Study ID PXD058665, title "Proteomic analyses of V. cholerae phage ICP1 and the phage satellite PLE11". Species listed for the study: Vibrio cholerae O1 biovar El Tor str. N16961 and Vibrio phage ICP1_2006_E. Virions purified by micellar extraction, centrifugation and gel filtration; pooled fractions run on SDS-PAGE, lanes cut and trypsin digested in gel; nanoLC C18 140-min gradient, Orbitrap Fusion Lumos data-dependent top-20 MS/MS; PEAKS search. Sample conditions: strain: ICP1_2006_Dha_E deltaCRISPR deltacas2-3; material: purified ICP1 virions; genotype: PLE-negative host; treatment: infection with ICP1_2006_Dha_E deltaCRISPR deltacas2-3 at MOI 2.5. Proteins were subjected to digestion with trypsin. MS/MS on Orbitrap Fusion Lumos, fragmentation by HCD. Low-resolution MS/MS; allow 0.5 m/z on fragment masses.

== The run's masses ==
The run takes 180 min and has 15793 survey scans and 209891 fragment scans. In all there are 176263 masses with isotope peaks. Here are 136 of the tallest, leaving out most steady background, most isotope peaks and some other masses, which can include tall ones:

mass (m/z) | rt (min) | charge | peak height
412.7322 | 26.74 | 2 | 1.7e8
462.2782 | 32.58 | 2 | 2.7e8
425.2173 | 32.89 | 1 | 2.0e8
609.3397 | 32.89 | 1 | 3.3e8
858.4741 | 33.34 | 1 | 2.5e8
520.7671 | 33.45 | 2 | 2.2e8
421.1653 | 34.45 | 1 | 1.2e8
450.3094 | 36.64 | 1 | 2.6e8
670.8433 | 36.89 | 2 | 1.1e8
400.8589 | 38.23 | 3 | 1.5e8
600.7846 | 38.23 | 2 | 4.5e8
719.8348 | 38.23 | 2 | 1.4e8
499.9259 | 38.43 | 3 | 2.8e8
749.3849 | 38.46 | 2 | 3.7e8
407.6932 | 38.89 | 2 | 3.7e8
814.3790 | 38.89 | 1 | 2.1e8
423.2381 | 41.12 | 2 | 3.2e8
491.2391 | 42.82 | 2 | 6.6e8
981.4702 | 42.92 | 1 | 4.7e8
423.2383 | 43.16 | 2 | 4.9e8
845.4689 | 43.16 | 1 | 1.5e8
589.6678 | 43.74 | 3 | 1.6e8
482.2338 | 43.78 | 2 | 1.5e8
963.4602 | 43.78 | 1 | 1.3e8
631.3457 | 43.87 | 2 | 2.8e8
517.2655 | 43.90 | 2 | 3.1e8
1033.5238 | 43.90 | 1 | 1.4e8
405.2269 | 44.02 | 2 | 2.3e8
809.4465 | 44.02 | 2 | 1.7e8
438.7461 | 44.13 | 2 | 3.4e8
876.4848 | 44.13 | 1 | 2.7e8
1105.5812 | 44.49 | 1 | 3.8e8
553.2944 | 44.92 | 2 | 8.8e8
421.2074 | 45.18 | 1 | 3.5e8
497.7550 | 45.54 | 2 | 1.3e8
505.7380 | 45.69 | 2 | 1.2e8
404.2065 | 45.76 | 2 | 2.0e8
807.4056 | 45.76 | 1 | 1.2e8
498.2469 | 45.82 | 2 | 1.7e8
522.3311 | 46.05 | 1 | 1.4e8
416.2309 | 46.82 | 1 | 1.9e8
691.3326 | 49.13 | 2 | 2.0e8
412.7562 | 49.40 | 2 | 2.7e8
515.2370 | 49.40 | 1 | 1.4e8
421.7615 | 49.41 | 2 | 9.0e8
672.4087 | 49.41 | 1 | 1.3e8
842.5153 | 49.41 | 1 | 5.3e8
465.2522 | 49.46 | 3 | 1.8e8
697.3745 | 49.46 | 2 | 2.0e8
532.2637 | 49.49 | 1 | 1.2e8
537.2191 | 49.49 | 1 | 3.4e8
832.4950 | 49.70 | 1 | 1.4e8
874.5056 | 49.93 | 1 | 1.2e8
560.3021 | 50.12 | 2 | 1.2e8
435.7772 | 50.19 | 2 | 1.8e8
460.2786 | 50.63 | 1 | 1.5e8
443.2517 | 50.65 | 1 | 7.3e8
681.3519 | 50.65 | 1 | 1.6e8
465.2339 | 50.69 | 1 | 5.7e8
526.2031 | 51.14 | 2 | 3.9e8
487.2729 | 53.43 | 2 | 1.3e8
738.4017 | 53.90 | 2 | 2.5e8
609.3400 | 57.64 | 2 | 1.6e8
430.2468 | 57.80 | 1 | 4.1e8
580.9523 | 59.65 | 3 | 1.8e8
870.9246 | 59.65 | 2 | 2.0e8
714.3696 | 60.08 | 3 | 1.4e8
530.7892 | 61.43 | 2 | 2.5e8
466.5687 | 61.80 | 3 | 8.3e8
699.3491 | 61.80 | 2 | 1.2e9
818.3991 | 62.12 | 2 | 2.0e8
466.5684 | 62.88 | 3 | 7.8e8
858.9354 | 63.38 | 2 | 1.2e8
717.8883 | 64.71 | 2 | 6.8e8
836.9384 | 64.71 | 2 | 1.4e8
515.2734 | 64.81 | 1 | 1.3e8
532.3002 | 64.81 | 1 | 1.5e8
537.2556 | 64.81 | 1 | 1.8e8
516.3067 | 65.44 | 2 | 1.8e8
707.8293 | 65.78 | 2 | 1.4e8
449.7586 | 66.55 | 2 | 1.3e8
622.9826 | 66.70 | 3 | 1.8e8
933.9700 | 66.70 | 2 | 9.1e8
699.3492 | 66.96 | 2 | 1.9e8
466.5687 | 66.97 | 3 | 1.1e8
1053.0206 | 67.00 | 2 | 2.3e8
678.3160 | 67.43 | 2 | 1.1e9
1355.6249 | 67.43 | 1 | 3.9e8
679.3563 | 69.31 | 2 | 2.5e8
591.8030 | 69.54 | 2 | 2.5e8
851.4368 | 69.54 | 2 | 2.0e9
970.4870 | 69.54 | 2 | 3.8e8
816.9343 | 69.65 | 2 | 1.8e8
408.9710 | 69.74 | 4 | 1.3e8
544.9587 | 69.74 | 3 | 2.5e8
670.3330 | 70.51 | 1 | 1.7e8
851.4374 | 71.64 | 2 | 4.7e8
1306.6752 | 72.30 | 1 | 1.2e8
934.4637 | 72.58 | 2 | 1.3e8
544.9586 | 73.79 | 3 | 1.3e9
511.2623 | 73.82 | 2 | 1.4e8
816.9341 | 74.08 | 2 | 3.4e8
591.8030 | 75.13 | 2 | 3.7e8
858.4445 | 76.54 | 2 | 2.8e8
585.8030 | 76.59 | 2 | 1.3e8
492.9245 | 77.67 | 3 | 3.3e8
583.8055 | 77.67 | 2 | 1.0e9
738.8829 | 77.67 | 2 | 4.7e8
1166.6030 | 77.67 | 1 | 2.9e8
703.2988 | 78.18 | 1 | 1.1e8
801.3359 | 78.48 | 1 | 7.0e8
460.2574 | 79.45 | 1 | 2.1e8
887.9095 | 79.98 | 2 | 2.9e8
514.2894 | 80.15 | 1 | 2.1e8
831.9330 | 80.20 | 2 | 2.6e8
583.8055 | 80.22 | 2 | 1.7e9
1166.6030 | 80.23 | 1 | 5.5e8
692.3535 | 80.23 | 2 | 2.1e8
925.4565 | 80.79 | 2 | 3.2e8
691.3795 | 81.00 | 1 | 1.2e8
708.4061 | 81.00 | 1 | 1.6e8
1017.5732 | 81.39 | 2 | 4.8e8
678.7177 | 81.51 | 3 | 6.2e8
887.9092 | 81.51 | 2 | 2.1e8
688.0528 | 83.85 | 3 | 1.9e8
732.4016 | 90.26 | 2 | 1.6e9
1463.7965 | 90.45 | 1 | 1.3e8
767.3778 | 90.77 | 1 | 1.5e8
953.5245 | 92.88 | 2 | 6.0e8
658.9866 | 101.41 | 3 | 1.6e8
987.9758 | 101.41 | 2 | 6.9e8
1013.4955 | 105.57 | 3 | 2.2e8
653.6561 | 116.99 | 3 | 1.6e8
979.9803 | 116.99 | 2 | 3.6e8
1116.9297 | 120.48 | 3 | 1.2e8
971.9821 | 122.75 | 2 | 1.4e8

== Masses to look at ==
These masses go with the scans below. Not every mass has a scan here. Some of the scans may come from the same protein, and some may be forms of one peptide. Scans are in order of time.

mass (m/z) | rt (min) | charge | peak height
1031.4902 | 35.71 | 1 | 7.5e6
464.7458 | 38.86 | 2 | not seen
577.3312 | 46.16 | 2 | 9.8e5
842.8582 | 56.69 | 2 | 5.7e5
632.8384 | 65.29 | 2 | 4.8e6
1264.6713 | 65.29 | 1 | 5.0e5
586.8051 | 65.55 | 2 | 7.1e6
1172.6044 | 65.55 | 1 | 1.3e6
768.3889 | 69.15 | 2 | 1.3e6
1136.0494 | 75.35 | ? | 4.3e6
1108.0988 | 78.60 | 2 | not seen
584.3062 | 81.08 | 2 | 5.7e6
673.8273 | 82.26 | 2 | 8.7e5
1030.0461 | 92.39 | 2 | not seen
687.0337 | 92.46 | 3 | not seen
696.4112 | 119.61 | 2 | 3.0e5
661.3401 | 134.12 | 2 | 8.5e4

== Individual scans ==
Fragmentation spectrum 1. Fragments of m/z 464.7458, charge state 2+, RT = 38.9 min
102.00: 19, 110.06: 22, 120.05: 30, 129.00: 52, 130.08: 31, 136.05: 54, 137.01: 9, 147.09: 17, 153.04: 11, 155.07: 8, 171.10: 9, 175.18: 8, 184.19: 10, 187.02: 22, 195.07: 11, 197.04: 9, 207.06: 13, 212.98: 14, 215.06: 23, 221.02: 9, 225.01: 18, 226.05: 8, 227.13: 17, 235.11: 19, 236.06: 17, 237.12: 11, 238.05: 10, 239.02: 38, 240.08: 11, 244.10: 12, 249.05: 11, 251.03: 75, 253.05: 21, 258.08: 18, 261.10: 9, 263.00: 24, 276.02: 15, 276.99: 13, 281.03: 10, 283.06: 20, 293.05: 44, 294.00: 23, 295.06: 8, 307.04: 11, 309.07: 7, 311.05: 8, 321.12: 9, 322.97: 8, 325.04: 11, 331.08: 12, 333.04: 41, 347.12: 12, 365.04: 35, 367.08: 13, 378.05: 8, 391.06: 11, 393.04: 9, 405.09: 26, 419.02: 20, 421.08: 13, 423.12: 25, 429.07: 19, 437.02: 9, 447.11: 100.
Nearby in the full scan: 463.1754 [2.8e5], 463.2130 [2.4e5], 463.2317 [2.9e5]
Ion assignments: y1+ = 147.09 | y2+ = 276.02 | y3+ = 423.12 | b2+ = 244.10 | y1-H2O+ = 129.00 | b2-NH3+ = 227.13 | immonium F = 120.05 | immonium Y = 136.05
Likeliest peptide: KDVYFEK [99%]
Source protein: Uncharacterized protein ORF192 (ORF192, F1D1L6, Vibrio phage ICP1)

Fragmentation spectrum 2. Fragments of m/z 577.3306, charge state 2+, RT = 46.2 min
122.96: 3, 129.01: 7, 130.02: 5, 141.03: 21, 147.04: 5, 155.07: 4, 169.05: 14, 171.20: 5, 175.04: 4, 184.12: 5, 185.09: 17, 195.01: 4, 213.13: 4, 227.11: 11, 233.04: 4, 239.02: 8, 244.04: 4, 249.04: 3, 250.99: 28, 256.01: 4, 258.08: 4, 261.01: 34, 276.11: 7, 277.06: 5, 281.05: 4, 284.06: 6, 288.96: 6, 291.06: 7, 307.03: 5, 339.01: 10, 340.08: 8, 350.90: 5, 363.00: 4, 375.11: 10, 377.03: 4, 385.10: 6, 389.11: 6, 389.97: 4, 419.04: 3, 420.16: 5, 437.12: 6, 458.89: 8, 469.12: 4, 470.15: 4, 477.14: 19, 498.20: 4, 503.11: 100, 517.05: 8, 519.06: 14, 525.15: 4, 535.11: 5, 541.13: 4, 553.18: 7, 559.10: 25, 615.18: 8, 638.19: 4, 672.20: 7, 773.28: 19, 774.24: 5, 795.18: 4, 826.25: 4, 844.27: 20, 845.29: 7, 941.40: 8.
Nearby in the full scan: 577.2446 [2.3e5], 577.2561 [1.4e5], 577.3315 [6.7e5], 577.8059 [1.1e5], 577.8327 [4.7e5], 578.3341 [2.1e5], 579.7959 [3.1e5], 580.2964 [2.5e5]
Ion assignments: y1+ = 147.04 | y2+ = 276.11 | y3+ = 389.11 | y5+ = 615.18 | y6+ = 672.20 | y7+ = 773.28 | y8+ = 844.27 | y9+ = 941.40 | b2+ = 213.13 | y1-H2O+ = 129.01 | y2-H2O+ = 258.08 | y8-H2O+ = 826.25 | b2-H2O+ = 195.01 | a2+ = 185.09 | y7+ isotope = 774.24 | y8+ isotope = 845.29
Likeliest peptide: LVPATGPEIEK [99%]
Source protein: Immunogenic protein (VC_0430, Q9KUT5, Vibrio cholerae)

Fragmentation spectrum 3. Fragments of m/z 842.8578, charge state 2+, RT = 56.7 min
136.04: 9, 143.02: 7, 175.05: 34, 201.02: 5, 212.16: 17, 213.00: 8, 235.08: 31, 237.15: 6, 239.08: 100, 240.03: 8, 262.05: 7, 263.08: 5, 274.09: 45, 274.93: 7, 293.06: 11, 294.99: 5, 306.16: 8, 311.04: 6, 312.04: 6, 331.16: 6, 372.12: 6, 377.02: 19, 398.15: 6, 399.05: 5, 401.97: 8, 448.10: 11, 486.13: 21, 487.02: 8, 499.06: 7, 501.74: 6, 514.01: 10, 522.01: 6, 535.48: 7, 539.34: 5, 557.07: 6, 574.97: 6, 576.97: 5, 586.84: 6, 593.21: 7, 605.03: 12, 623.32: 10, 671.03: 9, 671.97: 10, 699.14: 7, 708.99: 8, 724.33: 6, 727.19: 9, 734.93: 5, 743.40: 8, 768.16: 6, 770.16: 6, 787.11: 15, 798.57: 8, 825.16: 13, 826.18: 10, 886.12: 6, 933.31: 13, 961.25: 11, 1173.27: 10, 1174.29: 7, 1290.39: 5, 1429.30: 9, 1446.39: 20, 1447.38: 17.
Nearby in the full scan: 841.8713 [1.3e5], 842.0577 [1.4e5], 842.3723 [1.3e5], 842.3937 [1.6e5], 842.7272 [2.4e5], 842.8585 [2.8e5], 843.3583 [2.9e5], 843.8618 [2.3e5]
Ion assignments: none made
Likeliest peptide: no peptide assigned

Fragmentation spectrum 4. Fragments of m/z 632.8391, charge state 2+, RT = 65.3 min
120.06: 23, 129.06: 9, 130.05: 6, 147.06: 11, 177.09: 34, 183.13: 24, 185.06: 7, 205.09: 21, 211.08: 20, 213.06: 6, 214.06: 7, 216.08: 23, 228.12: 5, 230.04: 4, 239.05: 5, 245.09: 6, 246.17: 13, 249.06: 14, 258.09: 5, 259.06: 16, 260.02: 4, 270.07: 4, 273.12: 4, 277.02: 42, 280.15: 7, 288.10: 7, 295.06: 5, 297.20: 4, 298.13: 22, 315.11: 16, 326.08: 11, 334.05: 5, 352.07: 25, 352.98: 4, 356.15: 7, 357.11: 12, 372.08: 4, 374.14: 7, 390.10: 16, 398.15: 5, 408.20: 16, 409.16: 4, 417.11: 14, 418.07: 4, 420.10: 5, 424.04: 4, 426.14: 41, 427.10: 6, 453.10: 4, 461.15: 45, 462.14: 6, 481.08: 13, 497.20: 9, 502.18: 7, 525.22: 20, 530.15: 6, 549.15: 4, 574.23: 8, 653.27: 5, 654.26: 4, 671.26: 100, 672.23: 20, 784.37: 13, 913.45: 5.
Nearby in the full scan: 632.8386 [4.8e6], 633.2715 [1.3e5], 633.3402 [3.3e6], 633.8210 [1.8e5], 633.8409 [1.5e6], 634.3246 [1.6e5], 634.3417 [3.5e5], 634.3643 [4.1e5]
Ion assignments: y1+ = 147.06 | y2+ = 246.17 | y3+ = 374.14 | y4+ = 461.15 | y5+ = 574.23 | y6+ = 671.26 | y7+ = 784.37 | y8+ = 913.45 | b2+ = 205.09 | b3+ = 352.07 | b4+ = 481.08 | y1-H2O+ = 129.06 | y2-H2O+ = 228.12 | y3-H2O+ = 356.15 | y3-NH3+ = 357.11 | y6-H2O+ = 653.27 | b3-H2O+ = 334.05 | a2+ = 177.09 | a4+ = 453.10 | immonium F = 120.06 | b3+ isotope = 352.98 | y4+ isotope = 462.14 | y6+ isotope = 672.23
Likeliest peptide: GFM[Oxidation]EIPISQVK [99%]
Source protein: Uncharacterized protein ORF192 (ORF192, F1D1L6, Vibrio phage ICP1)

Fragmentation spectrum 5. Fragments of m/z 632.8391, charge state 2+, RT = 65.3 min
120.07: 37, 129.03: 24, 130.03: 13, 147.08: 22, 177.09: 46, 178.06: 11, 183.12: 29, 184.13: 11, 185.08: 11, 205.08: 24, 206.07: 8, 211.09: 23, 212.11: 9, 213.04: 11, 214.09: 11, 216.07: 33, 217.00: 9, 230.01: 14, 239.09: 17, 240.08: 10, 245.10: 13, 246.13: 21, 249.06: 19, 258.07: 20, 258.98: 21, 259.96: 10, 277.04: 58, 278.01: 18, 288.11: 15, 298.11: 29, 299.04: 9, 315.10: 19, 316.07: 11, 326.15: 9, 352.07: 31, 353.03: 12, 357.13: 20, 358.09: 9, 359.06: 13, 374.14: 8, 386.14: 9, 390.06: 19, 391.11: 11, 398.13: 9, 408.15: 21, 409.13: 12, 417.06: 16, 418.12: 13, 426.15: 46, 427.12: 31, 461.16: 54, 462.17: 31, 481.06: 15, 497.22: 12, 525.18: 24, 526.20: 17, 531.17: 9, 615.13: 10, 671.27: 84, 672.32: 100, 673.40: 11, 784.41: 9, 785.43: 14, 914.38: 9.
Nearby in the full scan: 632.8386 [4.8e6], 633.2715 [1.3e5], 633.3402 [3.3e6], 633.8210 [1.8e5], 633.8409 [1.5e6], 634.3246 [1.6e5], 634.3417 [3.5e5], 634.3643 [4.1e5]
Same precursor as scan 4 and at about the same time. Shared peaks include that scan's b3+, b4+, y1+, y2+, y3+, y4+, y6+ and y7+.
Ion assignments: y1+ = 147.08 | y2+ = 246.13 | y3+ = 374.14 | y4+ = 461.16 | y6+ = 671.27 | y7+ = 784.41 | b2+ = 205.08 | b3+ = 352.07 | b4+ = 481.06 | y1-H2O+ = 129.03 | y3-NH3+ = 357.13 | a2+ = 177.09 | immonium F = 120.07
Likeliest peptide: GFM[Oxidation]EIPISQVK [99%]
Source protein: Uncharacterized protein ORF192 (ORF192, F1D1L6, Vibrio phage ICP1)

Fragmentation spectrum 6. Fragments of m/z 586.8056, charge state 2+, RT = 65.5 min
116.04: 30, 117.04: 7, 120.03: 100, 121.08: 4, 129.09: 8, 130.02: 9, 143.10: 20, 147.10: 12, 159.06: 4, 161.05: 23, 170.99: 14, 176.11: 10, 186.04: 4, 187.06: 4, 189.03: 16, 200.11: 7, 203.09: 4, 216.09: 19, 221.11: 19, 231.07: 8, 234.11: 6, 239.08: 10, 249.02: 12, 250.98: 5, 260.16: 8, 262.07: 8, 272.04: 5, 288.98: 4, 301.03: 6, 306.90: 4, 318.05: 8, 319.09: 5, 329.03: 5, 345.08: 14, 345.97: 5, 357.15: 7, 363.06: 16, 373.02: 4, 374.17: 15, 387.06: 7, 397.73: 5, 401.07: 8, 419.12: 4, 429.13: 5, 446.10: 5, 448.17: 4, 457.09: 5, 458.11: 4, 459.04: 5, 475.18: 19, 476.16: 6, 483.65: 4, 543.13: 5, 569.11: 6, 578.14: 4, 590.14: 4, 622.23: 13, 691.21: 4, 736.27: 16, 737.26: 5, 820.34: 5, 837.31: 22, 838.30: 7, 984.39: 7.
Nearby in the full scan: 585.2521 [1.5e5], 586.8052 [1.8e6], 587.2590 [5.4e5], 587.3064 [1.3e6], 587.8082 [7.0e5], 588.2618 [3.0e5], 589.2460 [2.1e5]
Ion assignments: y1+ = 147.10 | y2+ = 260.16 | y3+ = 374.17 | y4+ = 475.18 | y5+ = 622.23 | y6+ = 736.27 | y7+ = 837.31 | y8+ = 984.39 | b2+ = 189.03 | y1-H2O+ = 129.09 | y1-NH3+ = 130.02 | y3-NH3+ = 357.15 | y7-NH3+ = 820.34 | b2-H2O+ = 170.99 | b3-H2O+ = 318.05 | a2+ = 161.05 | immonium F = 120.03 | y4+ isotope = 476.16 | y6+ isotope = 737.26 | y7+ isotope = 838.30
Likeliest peptide: STFTNFTNIK [99%]
Source protein: Uncharacterized protein ORF192 (ORF192, F1D1L6, Vibrio phage ICP1)

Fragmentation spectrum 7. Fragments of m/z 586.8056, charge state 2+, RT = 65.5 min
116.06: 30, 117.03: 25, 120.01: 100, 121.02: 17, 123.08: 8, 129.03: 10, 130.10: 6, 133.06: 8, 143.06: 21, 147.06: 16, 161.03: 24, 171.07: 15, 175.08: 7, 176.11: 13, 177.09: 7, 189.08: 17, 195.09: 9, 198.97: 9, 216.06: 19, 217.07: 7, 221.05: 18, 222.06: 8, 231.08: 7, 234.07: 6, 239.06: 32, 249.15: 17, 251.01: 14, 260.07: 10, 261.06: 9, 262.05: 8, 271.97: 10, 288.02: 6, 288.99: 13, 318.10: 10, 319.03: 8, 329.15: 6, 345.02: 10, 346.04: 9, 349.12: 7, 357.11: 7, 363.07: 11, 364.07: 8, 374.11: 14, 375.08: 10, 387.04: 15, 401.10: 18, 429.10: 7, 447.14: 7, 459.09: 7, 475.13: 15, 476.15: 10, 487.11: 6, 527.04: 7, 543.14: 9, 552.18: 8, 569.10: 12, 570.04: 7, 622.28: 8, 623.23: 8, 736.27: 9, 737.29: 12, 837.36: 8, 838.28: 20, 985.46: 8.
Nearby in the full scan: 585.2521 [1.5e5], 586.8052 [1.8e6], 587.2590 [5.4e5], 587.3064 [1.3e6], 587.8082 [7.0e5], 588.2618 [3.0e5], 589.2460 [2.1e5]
The same precursor as scan 6 and at about the same time. Recurring here: scan 6's b2+, y1+, y2+, y3+, y4+, y5+, y6+ and y7+.
Ion assignments: y1+ = 147.06 | y2+ = 260.07 | y3+ = 374.11 | y4+ = 475.13 | y5+ = 622.28 | y6+ = 736.27 | y7+ = 837.36 | y9++ = 543.14 | b2+ = 189.08 | y1-H2O+ = 129.03 | y3-NH3+ = 357.11 | b2-H2O+ = 171.07 | b3-H2O+ = 318.10 | a2+ = 161.03 | immonium F = 120.01
Likeliest peptide: STFTNFTNIK [99%]
Source protein: Uncharacterized protein ORF192 (ORF192, F1D1L6, Vibrio phage ICP1)

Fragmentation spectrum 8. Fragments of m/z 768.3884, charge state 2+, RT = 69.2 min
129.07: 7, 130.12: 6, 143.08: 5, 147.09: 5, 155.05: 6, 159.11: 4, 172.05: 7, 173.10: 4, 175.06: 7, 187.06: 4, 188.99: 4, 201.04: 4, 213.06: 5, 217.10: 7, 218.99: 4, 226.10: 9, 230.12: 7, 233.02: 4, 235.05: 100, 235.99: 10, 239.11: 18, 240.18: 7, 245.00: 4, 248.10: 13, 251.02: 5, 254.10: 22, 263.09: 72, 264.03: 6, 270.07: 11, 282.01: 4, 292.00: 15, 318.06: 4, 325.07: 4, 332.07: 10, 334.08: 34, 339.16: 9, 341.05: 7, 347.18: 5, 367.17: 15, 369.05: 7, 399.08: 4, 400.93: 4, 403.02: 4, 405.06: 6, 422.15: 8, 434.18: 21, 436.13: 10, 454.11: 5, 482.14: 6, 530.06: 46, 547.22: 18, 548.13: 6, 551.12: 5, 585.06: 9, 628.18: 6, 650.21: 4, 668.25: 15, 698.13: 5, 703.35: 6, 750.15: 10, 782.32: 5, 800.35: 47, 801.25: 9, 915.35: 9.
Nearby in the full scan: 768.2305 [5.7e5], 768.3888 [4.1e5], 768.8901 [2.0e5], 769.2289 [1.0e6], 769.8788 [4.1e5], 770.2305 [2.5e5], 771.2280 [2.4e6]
Ion assignments: y1+ = 147.09 | y2+ = 248.10 | y3+ = 347.18 | y4+ = 434.18 | y5+ = 547.22 | y7+ = 703.35 | y8+ = 800.35 | y9+ = 915.35 | b2+ = 263.09 | b3+ = 334.08 | b4+ = 405.06 | y1-H2O+ = 129.07 | y2-H2O+ = 230.12 | y8-H2O+ = 782.32 | b2-H2O+ = 245.00 | a2+ = 235.05 | y5+ isotope = 548.13 | y8+ isotope = 801.25
Likeliest peptide: DFAASEDPGVLSVTK [99%]
Source protein: Transaldolase (tal, Q9KLW8, Vibrio cholerae)

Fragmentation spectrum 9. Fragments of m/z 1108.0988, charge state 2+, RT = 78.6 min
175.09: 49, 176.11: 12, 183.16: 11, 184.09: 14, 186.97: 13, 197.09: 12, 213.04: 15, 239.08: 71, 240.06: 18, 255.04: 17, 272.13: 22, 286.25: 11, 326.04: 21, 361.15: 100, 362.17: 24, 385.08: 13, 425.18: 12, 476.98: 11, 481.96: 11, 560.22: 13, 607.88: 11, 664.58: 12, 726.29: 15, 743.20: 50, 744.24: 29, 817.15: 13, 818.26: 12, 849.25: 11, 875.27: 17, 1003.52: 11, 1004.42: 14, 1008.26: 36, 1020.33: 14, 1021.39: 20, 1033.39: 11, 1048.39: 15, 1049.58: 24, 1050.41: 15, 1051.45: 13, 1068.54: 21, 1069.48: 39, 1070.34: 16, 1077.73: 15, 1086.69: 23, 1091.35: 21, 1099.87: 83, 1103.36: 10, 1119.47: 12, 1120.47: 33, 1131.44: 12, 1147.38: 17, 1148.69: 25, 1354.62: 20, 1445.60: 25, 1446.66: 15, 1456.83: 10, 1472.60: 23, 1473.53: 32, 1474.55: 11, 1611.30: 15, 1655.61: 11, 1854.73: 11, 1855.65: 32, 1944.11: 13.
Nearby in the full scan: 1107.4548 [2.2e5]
Ion assignments: y1+ = 175.09 | y3+ = 361.15 | y7+ = 743.20 | y10+ = 1068.54 | y19+ = 1944.11 | b2+ = 272.13 | b3+ = 385.08 | b10+ = 1048.39 | b11+ = 1147.38 | b14+ = 1472.60 | b18+ = 1854.73 | y7-NH3+ = 726.29 | b2-NH3+ = 255.04 | b4-NH3+ = 425.18 | p-NH3++ = 1099.87 | y3+ isotope = 362.17 | y7+ isotope = 744.24
Likeliest peptide: RDLGYTGVSVVPVEPIGDSVR [90%]
Source protein: Uncharacterized protein ORF192 (ORF192, F1D1L6, Vibrio phage ICP1)

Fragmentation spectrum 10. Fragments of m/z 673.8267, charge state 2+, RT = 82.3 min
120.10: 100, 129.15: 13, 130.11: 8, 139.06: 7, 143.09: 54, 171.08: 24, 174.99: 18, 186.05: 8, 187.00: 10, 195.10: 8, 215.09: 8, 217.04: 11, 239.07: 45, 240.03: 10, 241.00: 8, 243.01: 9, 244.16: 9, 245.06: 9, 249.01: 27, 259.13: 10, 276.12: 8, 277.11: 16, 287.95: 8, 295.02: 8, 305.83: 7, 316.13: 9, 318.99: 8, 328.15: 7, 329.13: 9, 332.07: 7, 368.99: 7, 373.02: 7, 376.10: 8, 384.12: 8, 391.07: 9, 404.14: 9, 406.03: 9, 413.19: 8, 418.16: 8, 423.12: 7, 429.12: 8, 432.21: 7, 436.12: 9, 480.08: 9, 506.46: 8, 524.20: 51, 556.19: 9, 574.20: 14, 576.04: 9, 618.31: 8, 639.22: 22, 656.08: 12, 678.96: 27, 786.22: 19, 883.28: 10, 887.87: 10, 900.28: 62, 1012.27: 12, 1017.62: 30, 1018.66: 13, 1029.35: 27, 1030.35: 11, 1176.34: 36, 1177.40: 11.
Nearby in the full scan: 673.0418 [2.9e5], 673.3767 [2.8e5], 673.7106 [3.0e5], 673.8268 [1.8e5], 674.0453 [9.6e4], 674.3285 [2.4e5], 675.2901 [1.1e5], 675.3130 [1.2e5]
Ion assignments: y1+ = 174.99 | y2+ = 276.12 | y3+ = 423.12 | y4+ = 524.20 | y5+ = 639.22 | y6+ = 786.22 | y7+ = 900.28 | y8+ = 1029.35 | y9+ = 1176.34 | b2+ = 171.08 | y2-NH3+ = 259.13 | y3-NH3+ = 406.03 | y7-NH3+ = 883.28 | b4-H2O+ = 429.12 | a2+ = 143.09 | immonium F = 120.10 | y8+ isotope = 1030.35 | y9+ isotope = 1177.40
Likeliest peptide: AVFENFDTFTR [99%]
Source protein: Immunogenic protein (VC_0430, Q9KUT5, Vibrio cholerae)

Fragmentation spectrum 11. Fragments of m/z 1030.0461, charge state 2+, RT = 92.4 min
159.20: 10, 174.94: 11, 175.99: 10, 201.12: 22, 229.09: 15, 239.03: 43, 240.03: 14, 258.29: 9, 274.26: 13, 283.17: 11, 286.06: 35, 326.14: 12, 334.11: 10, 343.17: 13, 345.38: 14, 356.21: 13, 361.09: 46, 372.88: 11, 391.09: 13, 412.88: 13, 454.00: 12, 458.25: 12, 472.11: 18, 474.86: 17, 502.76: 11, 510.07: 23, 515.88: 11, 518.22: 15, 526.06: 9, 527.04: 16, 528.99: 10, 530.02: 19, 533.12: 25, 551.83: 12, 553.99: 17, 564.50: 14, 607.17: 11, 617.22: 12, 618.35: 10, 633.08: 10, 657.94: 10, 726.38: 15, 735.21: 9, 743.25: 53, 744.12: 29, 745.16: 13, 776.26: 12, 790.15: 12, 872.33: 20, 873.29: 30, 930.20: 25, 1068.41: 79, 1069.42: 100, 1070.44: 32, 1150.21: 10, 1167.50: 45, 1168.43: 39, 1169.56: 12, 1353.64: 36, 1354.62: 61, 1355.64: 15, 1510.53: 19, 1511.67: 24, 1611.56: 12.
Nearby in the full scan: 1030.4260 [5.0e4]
Against scan 9, the neutral mass is about 156.11 Da lighter. The peaks in common include scan 9's y1+, y3+, y7+ and y10+. Shifted by that mass: scan 9's b3+ to 229.09 (b2+ here).
Ion assignments: y1+ = 174.94 | y3+ = 361.09 | y5+ = 533.12 | y7+ = 743.25 | y8+ = 872.33 | y10+ = 1068.41 | y11+ = 1167.50 | y13+ = 1353.64 | b2+ = 229.09 | b3+ = 286.06 | b6+ = 607.17 | y3-H2O+ = 343.17 | b8-NH3+ = 776.26 | a2+ = 201.12 | y7+ isotope = 744.12 | y11+ isotope = 1168.43
Likeliest peptide: DLGYTGVSVVPVEPIGDSVR [99%]
Source protein: Uncharacterized protein ORF192 (ORF192, F1D1L6, Vibrio phage ICP1)

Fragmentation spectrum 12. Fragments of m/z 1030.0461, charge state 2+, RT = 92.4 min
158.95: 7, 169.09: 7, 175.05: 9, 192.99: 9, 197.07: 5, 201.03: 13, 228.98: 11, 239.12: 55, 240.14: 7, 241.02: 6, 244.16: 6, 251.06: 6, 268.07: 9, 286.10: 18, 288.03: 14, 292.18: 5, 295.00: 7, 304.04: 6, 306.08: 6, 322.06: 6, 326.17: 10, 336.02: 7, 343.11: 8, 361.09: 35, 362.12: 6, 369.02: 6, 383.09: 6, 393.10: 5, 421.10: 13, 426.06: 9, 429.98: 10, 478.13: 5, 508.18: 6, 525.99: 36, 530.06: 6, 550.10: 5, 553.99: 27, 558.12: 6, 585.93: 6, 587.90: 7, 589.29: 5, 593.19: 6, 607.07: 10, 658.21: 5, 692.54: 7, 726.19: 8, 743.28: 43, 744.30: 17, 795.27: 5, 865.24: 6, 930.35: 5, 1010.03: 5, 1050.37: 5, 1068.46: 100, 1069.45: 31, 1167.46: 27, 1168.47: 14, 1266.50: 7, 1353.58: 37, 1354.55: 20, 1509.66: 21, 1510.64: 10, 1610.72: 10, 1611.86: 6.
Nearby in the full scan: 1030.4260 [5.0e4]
The same precursor as scan 11 and at about the same time. Shared peaks include that scan's b3+, b6+, y1+, y3+, y7+, y10+, y11+ and y13+.
Ion assignments: y1+ = 175.05 | y3+ = 361.09 | y7+ = 743.28 | y10+ = 1068.46 | y11+ = 1167.46 | y12+ = 1266.50 | y13+ = 1353.58 | y15+ = 1509.66 | y16+ = 1610.72 | b2+ = 228.98 | b3+ = 286.10 | b5+ = 550.10 | b6+ = 607.07 | y3-H2O+ = 343.11 | y7-NH3+ = 726.19 | y10-H2O+ = 1050.37 | b3-H2O+ = 268.07 | a2+ = 201.03 | a4+ = 421.10 | y3+ isotope = 362.12 | y7+ isotope = 744.30 | y10+ isotope = 1069.45 | y11+ isotope = 1168.47 | y13+ isotope = 1354.55 | y15+ isotope = 1510.64 | y16+ isotope = 1611.86
Likeliest peptide: DLGYTGVSVVPVEPIGDSVR [99%]
Source protein: Uncharacterized protein ORF192 (ORF192, F1D1L6, Vibrio phage ICP1)

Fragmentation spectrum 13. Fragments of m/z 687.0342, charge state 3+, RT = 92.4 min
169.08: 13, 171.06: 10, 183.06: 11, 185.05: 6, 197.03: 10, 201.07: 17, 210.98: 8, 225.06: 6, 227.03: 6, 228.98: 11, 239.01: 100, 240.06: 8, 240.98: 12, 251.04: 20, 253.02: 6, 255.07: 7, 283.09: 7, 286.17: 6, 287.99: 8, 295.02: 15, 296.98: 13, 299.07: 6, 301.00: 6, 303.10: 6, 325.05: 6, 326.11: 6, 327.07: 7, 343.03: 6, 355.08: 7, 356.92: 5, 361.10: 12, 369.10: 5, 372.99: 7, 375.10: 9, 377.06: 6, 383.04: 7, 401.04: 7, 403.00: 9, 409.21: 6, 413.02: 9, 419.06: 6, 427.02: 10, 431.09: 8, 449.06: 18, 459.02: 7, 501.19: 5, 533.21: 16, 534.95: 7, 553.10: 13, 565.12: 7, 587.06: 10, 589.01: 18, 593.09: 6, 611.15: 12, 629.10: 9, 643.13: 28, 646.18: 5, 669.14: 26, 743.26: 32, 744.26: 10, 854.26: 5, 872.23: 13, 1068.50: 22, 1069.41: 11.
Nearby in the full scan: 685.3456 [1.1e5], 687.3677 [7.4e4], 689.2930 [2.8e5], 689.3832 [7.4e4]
The same neutral mass as scan 11, in a different charge state and at about the same time. The peaks in common include scan 11's b2+, y3+, y5+, y7+, y8+ and y10+.
Ion assignments: y3+ = 361.10 | y4++ = 239.01 | y5+ = 533.21 | y6+ = 646.18 | y7+ = 743.26 | y8+ = 872.23 | y10+ = 1068.50 | b2+ = 228.98 | b4+ = 449.06 | y3-H2O+ = 343.03 | y8-H2O+ = 854.26 | b2-H2O+ = 210.98 | b4-H2O+ = 431.09 | a2+ = 201.07 | y7+ isotope = 744.26 | y10+ isotope = 1069.41
Likeliest peptide: DLGYTGVSVVPVEPIGDSVR [99%]
Source protein: Uncharacterized protein ORF192 (ORF192, F1D1L6, Vibrio phage ICP1)

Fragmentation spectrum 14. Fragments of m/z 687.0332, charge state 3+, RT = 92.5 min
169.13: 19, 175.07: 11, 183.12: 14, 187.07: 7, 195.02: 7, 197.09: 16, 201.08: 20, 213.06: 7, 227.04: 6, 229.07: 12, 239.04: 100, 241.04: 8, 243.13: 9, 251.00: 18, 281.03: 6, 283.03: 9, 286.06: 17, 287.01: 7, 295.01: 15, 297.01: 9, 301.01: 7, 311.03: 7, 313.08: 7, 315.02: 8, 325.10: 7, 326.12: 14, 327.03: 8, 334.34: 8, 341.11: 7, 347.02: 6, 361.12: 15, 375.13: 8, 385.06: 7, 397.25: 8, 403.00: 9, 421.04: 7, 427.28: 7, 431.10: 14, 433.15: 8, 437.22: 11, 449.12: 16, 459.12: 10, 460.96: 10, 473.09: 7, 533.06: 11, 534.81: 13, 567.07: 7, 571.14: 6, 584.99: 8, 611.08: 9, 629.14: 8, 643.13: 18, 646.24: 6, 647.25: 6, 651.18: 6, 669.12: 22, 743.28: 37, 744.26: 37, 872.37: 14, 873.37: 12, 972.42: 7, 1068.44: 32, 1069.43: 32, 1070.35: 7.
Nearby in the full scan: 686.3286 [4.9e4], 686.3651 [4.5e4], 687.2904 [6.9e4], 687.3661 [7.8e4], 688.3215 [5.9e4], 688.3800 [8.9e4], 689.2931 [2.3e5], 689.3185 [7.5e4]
The same neutral mass as scan 11, at another charge and at about the same time. The peaks in common include scan 11's b2+, b3+, y1+, y3+, y5+, y7+, y8+ and y10+.
Ion assignments: y1+ = 175.07 | y3+ = 361.12 | y4++ = 239.04 | y5+ = 533.06 | y6+ = 646.24 | y7+ = 743.28 | y8+ = 872.37 | y10+ = 1068.44 | y10++ = 534.81 | y19++ = 972.42 | b2+ = 229.07 | b3+ = 286.06 | b4+ = 449.12 | b8++ = 397.25 | y4-NH3+ = 459.12 | b4-H2O+ = 431.10 | a2+ = 201.08
Likeliest peptide: DLGYTGVSVVPVEPIGDSVR [99%]
Source protein: Uncharacterized protein ORF192 (ORF192, F1D1L6, Vibrio phage ICP1)

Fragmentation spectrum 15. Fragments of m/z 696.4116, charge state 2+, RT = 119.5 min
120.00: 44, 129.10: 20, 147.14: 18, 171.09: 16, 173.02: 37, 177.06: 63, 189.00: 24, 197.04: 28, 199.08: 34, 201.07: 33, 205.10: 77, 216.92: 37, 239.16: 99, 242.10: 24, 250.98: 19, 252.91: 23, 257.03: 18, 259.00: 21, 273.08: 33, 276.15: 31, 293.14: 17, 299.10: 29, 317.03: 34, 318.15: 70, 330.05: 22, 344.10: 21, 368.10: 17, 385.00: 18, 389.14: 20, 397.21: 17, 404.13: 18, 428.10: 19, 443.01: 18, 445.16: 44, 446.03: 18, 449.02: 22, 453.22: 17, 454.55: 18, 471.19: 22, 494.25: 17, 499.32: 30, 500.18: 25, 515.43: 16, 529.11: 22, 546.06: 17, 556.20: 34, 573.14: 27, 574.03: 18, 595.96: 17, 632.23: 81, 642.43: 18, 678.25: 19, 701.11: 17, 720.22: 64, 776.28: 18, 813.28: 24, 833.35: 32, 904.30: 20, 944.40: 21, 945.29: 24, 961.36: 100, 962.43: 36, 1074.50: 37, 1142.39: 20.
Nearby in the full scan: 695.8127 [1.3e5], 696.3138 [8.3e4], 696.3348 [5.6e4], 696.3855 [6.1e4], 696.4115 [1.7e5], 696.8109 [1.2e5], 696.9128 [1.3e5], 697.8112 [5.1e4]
Ion assignments: y1+ = 147.14 | y3+ = 317.03 | y4+ = 445.16 | y5+ = 573.14 | y6+ = 720.22 | y7+ = 833.35 | y8+ = 904.30 | y9+ = 961.36 | y10+ = 1074.50 | b2+ = 205.10 | b3+ = 318.15 | y1-H2O+ = 129.10 | y2-H2O+ = 242.10 | y3-H2O+ = 299.10 | y4-NH3+ = 428.10 | y9-NH3+ = 944.40 | a2+ = 177.06 | immonium F = 120.00 | y4+ isotope = 446.03 | y9+ isotope = 962.43
Likeliest peptide: GFLLGALFQQGLK [99%]
Source protein: Uncharacterized protein ORF192 (ORF192, F1D1L6, Vibrio phage ICP1)

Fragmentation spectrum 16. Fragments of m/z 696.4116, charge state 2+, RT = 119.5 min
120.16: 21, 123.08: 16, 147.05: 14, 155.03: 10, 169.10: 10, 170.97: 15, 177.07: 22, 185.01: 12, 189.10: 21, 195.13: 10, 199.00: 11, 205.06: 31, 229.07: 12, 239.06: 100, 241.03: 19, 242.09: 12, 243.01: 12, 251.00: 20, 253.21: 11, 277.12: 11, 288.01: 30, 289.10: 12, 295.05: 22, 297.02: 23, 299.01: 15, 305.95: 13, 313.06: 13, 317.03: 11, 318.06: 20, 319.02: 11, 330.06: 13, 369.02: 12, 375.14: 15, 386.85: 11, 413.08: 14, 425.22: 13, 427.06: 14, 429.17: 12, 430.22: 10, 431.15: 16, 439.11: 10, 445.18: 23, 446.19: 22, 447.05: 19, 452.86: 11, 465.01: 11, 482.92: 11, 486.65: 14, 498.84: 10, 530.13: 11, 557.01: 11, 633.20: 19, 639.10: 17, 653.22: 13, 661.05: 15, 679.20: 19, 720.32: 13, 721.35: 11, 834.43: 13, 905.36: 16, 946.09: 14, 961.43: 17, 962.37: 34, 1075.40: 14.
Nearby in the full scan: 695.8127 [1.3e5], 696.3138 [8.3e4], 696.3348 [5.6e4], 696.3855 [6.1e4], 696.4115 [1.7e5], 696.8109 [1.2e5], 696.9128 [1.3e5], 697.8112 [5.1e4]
The same precursor as scan 15 and at about the same time. Shared peaks include that scan's b2+, b3+, y1+, y3+, y4+, y6+ and y9+.
Ion assignments: y1+ = 147.05 | y3+ = 317.03 | y4+ = 445.18 | y6+ = 720.32 | y8++ = 452.86 | y9+ = 961.43 | b2+ = 205.06 | b3+ = 318.06 | b4+ = 431.15 | b10+ = 1075.40 | b4-H2O+ = 413.08 | a2+ = 177.07
Likeliest peptide: GFLLGALFQQGLK [99%]
Source protein: Uncharacterized protein ORF192 (ORF192, F1D1L6, Vibrio phage ICP1)

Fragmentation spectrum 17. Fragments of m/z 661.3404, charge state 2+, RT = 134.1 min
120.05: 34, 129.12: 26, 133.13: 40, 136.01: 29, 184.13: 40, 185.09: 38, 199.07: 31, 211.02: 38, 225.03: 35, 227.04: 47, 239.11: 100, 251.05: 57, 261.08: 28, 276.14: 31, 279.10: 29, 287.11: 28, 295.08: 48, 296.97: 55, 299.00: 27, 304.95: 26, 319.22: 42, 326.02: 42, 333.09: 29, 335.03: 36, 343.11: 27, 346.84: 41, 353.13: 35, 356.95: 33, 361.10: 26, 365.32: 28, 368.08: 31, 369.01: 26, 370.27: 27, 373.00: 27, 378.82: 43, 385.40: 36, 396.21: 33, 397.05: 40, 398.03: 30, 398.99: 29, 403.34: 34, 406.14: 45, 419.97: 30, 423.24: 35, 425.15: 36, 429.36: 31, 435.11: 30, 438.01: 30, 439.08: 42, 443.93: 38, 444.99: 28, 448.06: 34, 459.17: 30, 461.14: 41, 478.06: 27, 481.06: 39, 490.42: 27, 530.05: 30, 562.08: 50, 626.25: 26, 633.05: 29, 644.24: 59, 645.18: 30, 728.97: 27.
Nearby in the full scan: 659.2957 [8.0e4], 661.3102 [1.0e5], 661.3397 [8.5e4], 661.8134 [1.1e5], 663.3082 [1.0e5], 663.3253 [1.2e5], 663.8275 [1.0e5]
Ion assignments: none made
Likeliest peptide: unknown

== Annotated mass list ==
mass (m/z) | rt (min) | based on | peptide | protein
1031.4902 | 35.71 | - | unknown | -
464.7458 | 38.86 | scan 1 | KDVYFEK | ORF192
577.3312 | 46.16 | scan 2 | LVPATGPEIEK | Immunogenic protein (Q9KUT5)
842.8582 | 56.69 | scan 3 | unknown | -
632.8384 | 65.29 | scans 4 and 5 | GFM[Oxidation]EIPISQVK | ORF192
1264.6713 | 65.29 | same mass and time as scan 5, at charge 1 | GFM[Oxidation]EIPISQVK | ORF192
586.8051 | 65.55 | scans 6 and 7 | STFTNFTNIK | ORF192
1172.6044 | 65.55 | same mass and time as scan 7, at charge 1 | STFTNFTNIK | ORF192
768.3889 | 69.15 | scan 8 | DFAASEDPGVLSVTK | tal
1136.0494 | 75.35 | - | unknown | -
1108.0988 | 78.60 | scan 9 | RDLGYTGVSVVPVEPIGDSVR | ORF192
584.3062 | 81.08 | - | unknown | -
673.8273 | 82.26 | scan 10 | AVFENFDTFTR | Immunogenic protein (Q9KUT5)
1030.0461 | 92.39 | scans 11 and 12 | DLGYTGVSVVPVEPIGDSVR | ORF192
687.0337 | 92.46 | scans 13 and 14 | DLGYTGVSVVPVEPIGDSVR | ORF192
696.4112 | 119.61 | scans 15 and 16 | GFLLGALFQQGLK | ORF192
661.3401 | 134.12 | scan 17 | unknown | -

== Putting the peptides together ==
- Scans 1, 4, 5, 6, 7, 9, 11, 12, 13, 14, 15 and 16: 6 peptides of Uncharacterized protein ORF192 (ORF192, F1D1L6, Vibrio phage ICP1). These scans cover residues 2-11, 25-45, 51-61, 69-81 and 121-127 of its 136 residues.
- Scans 2 and 10: 2 peptides of Immunogenic protein (VC_0430, Q9KUT5, Vibrio cholerae). These scans cover residues 220-230 and 281-291 of its 328 residues.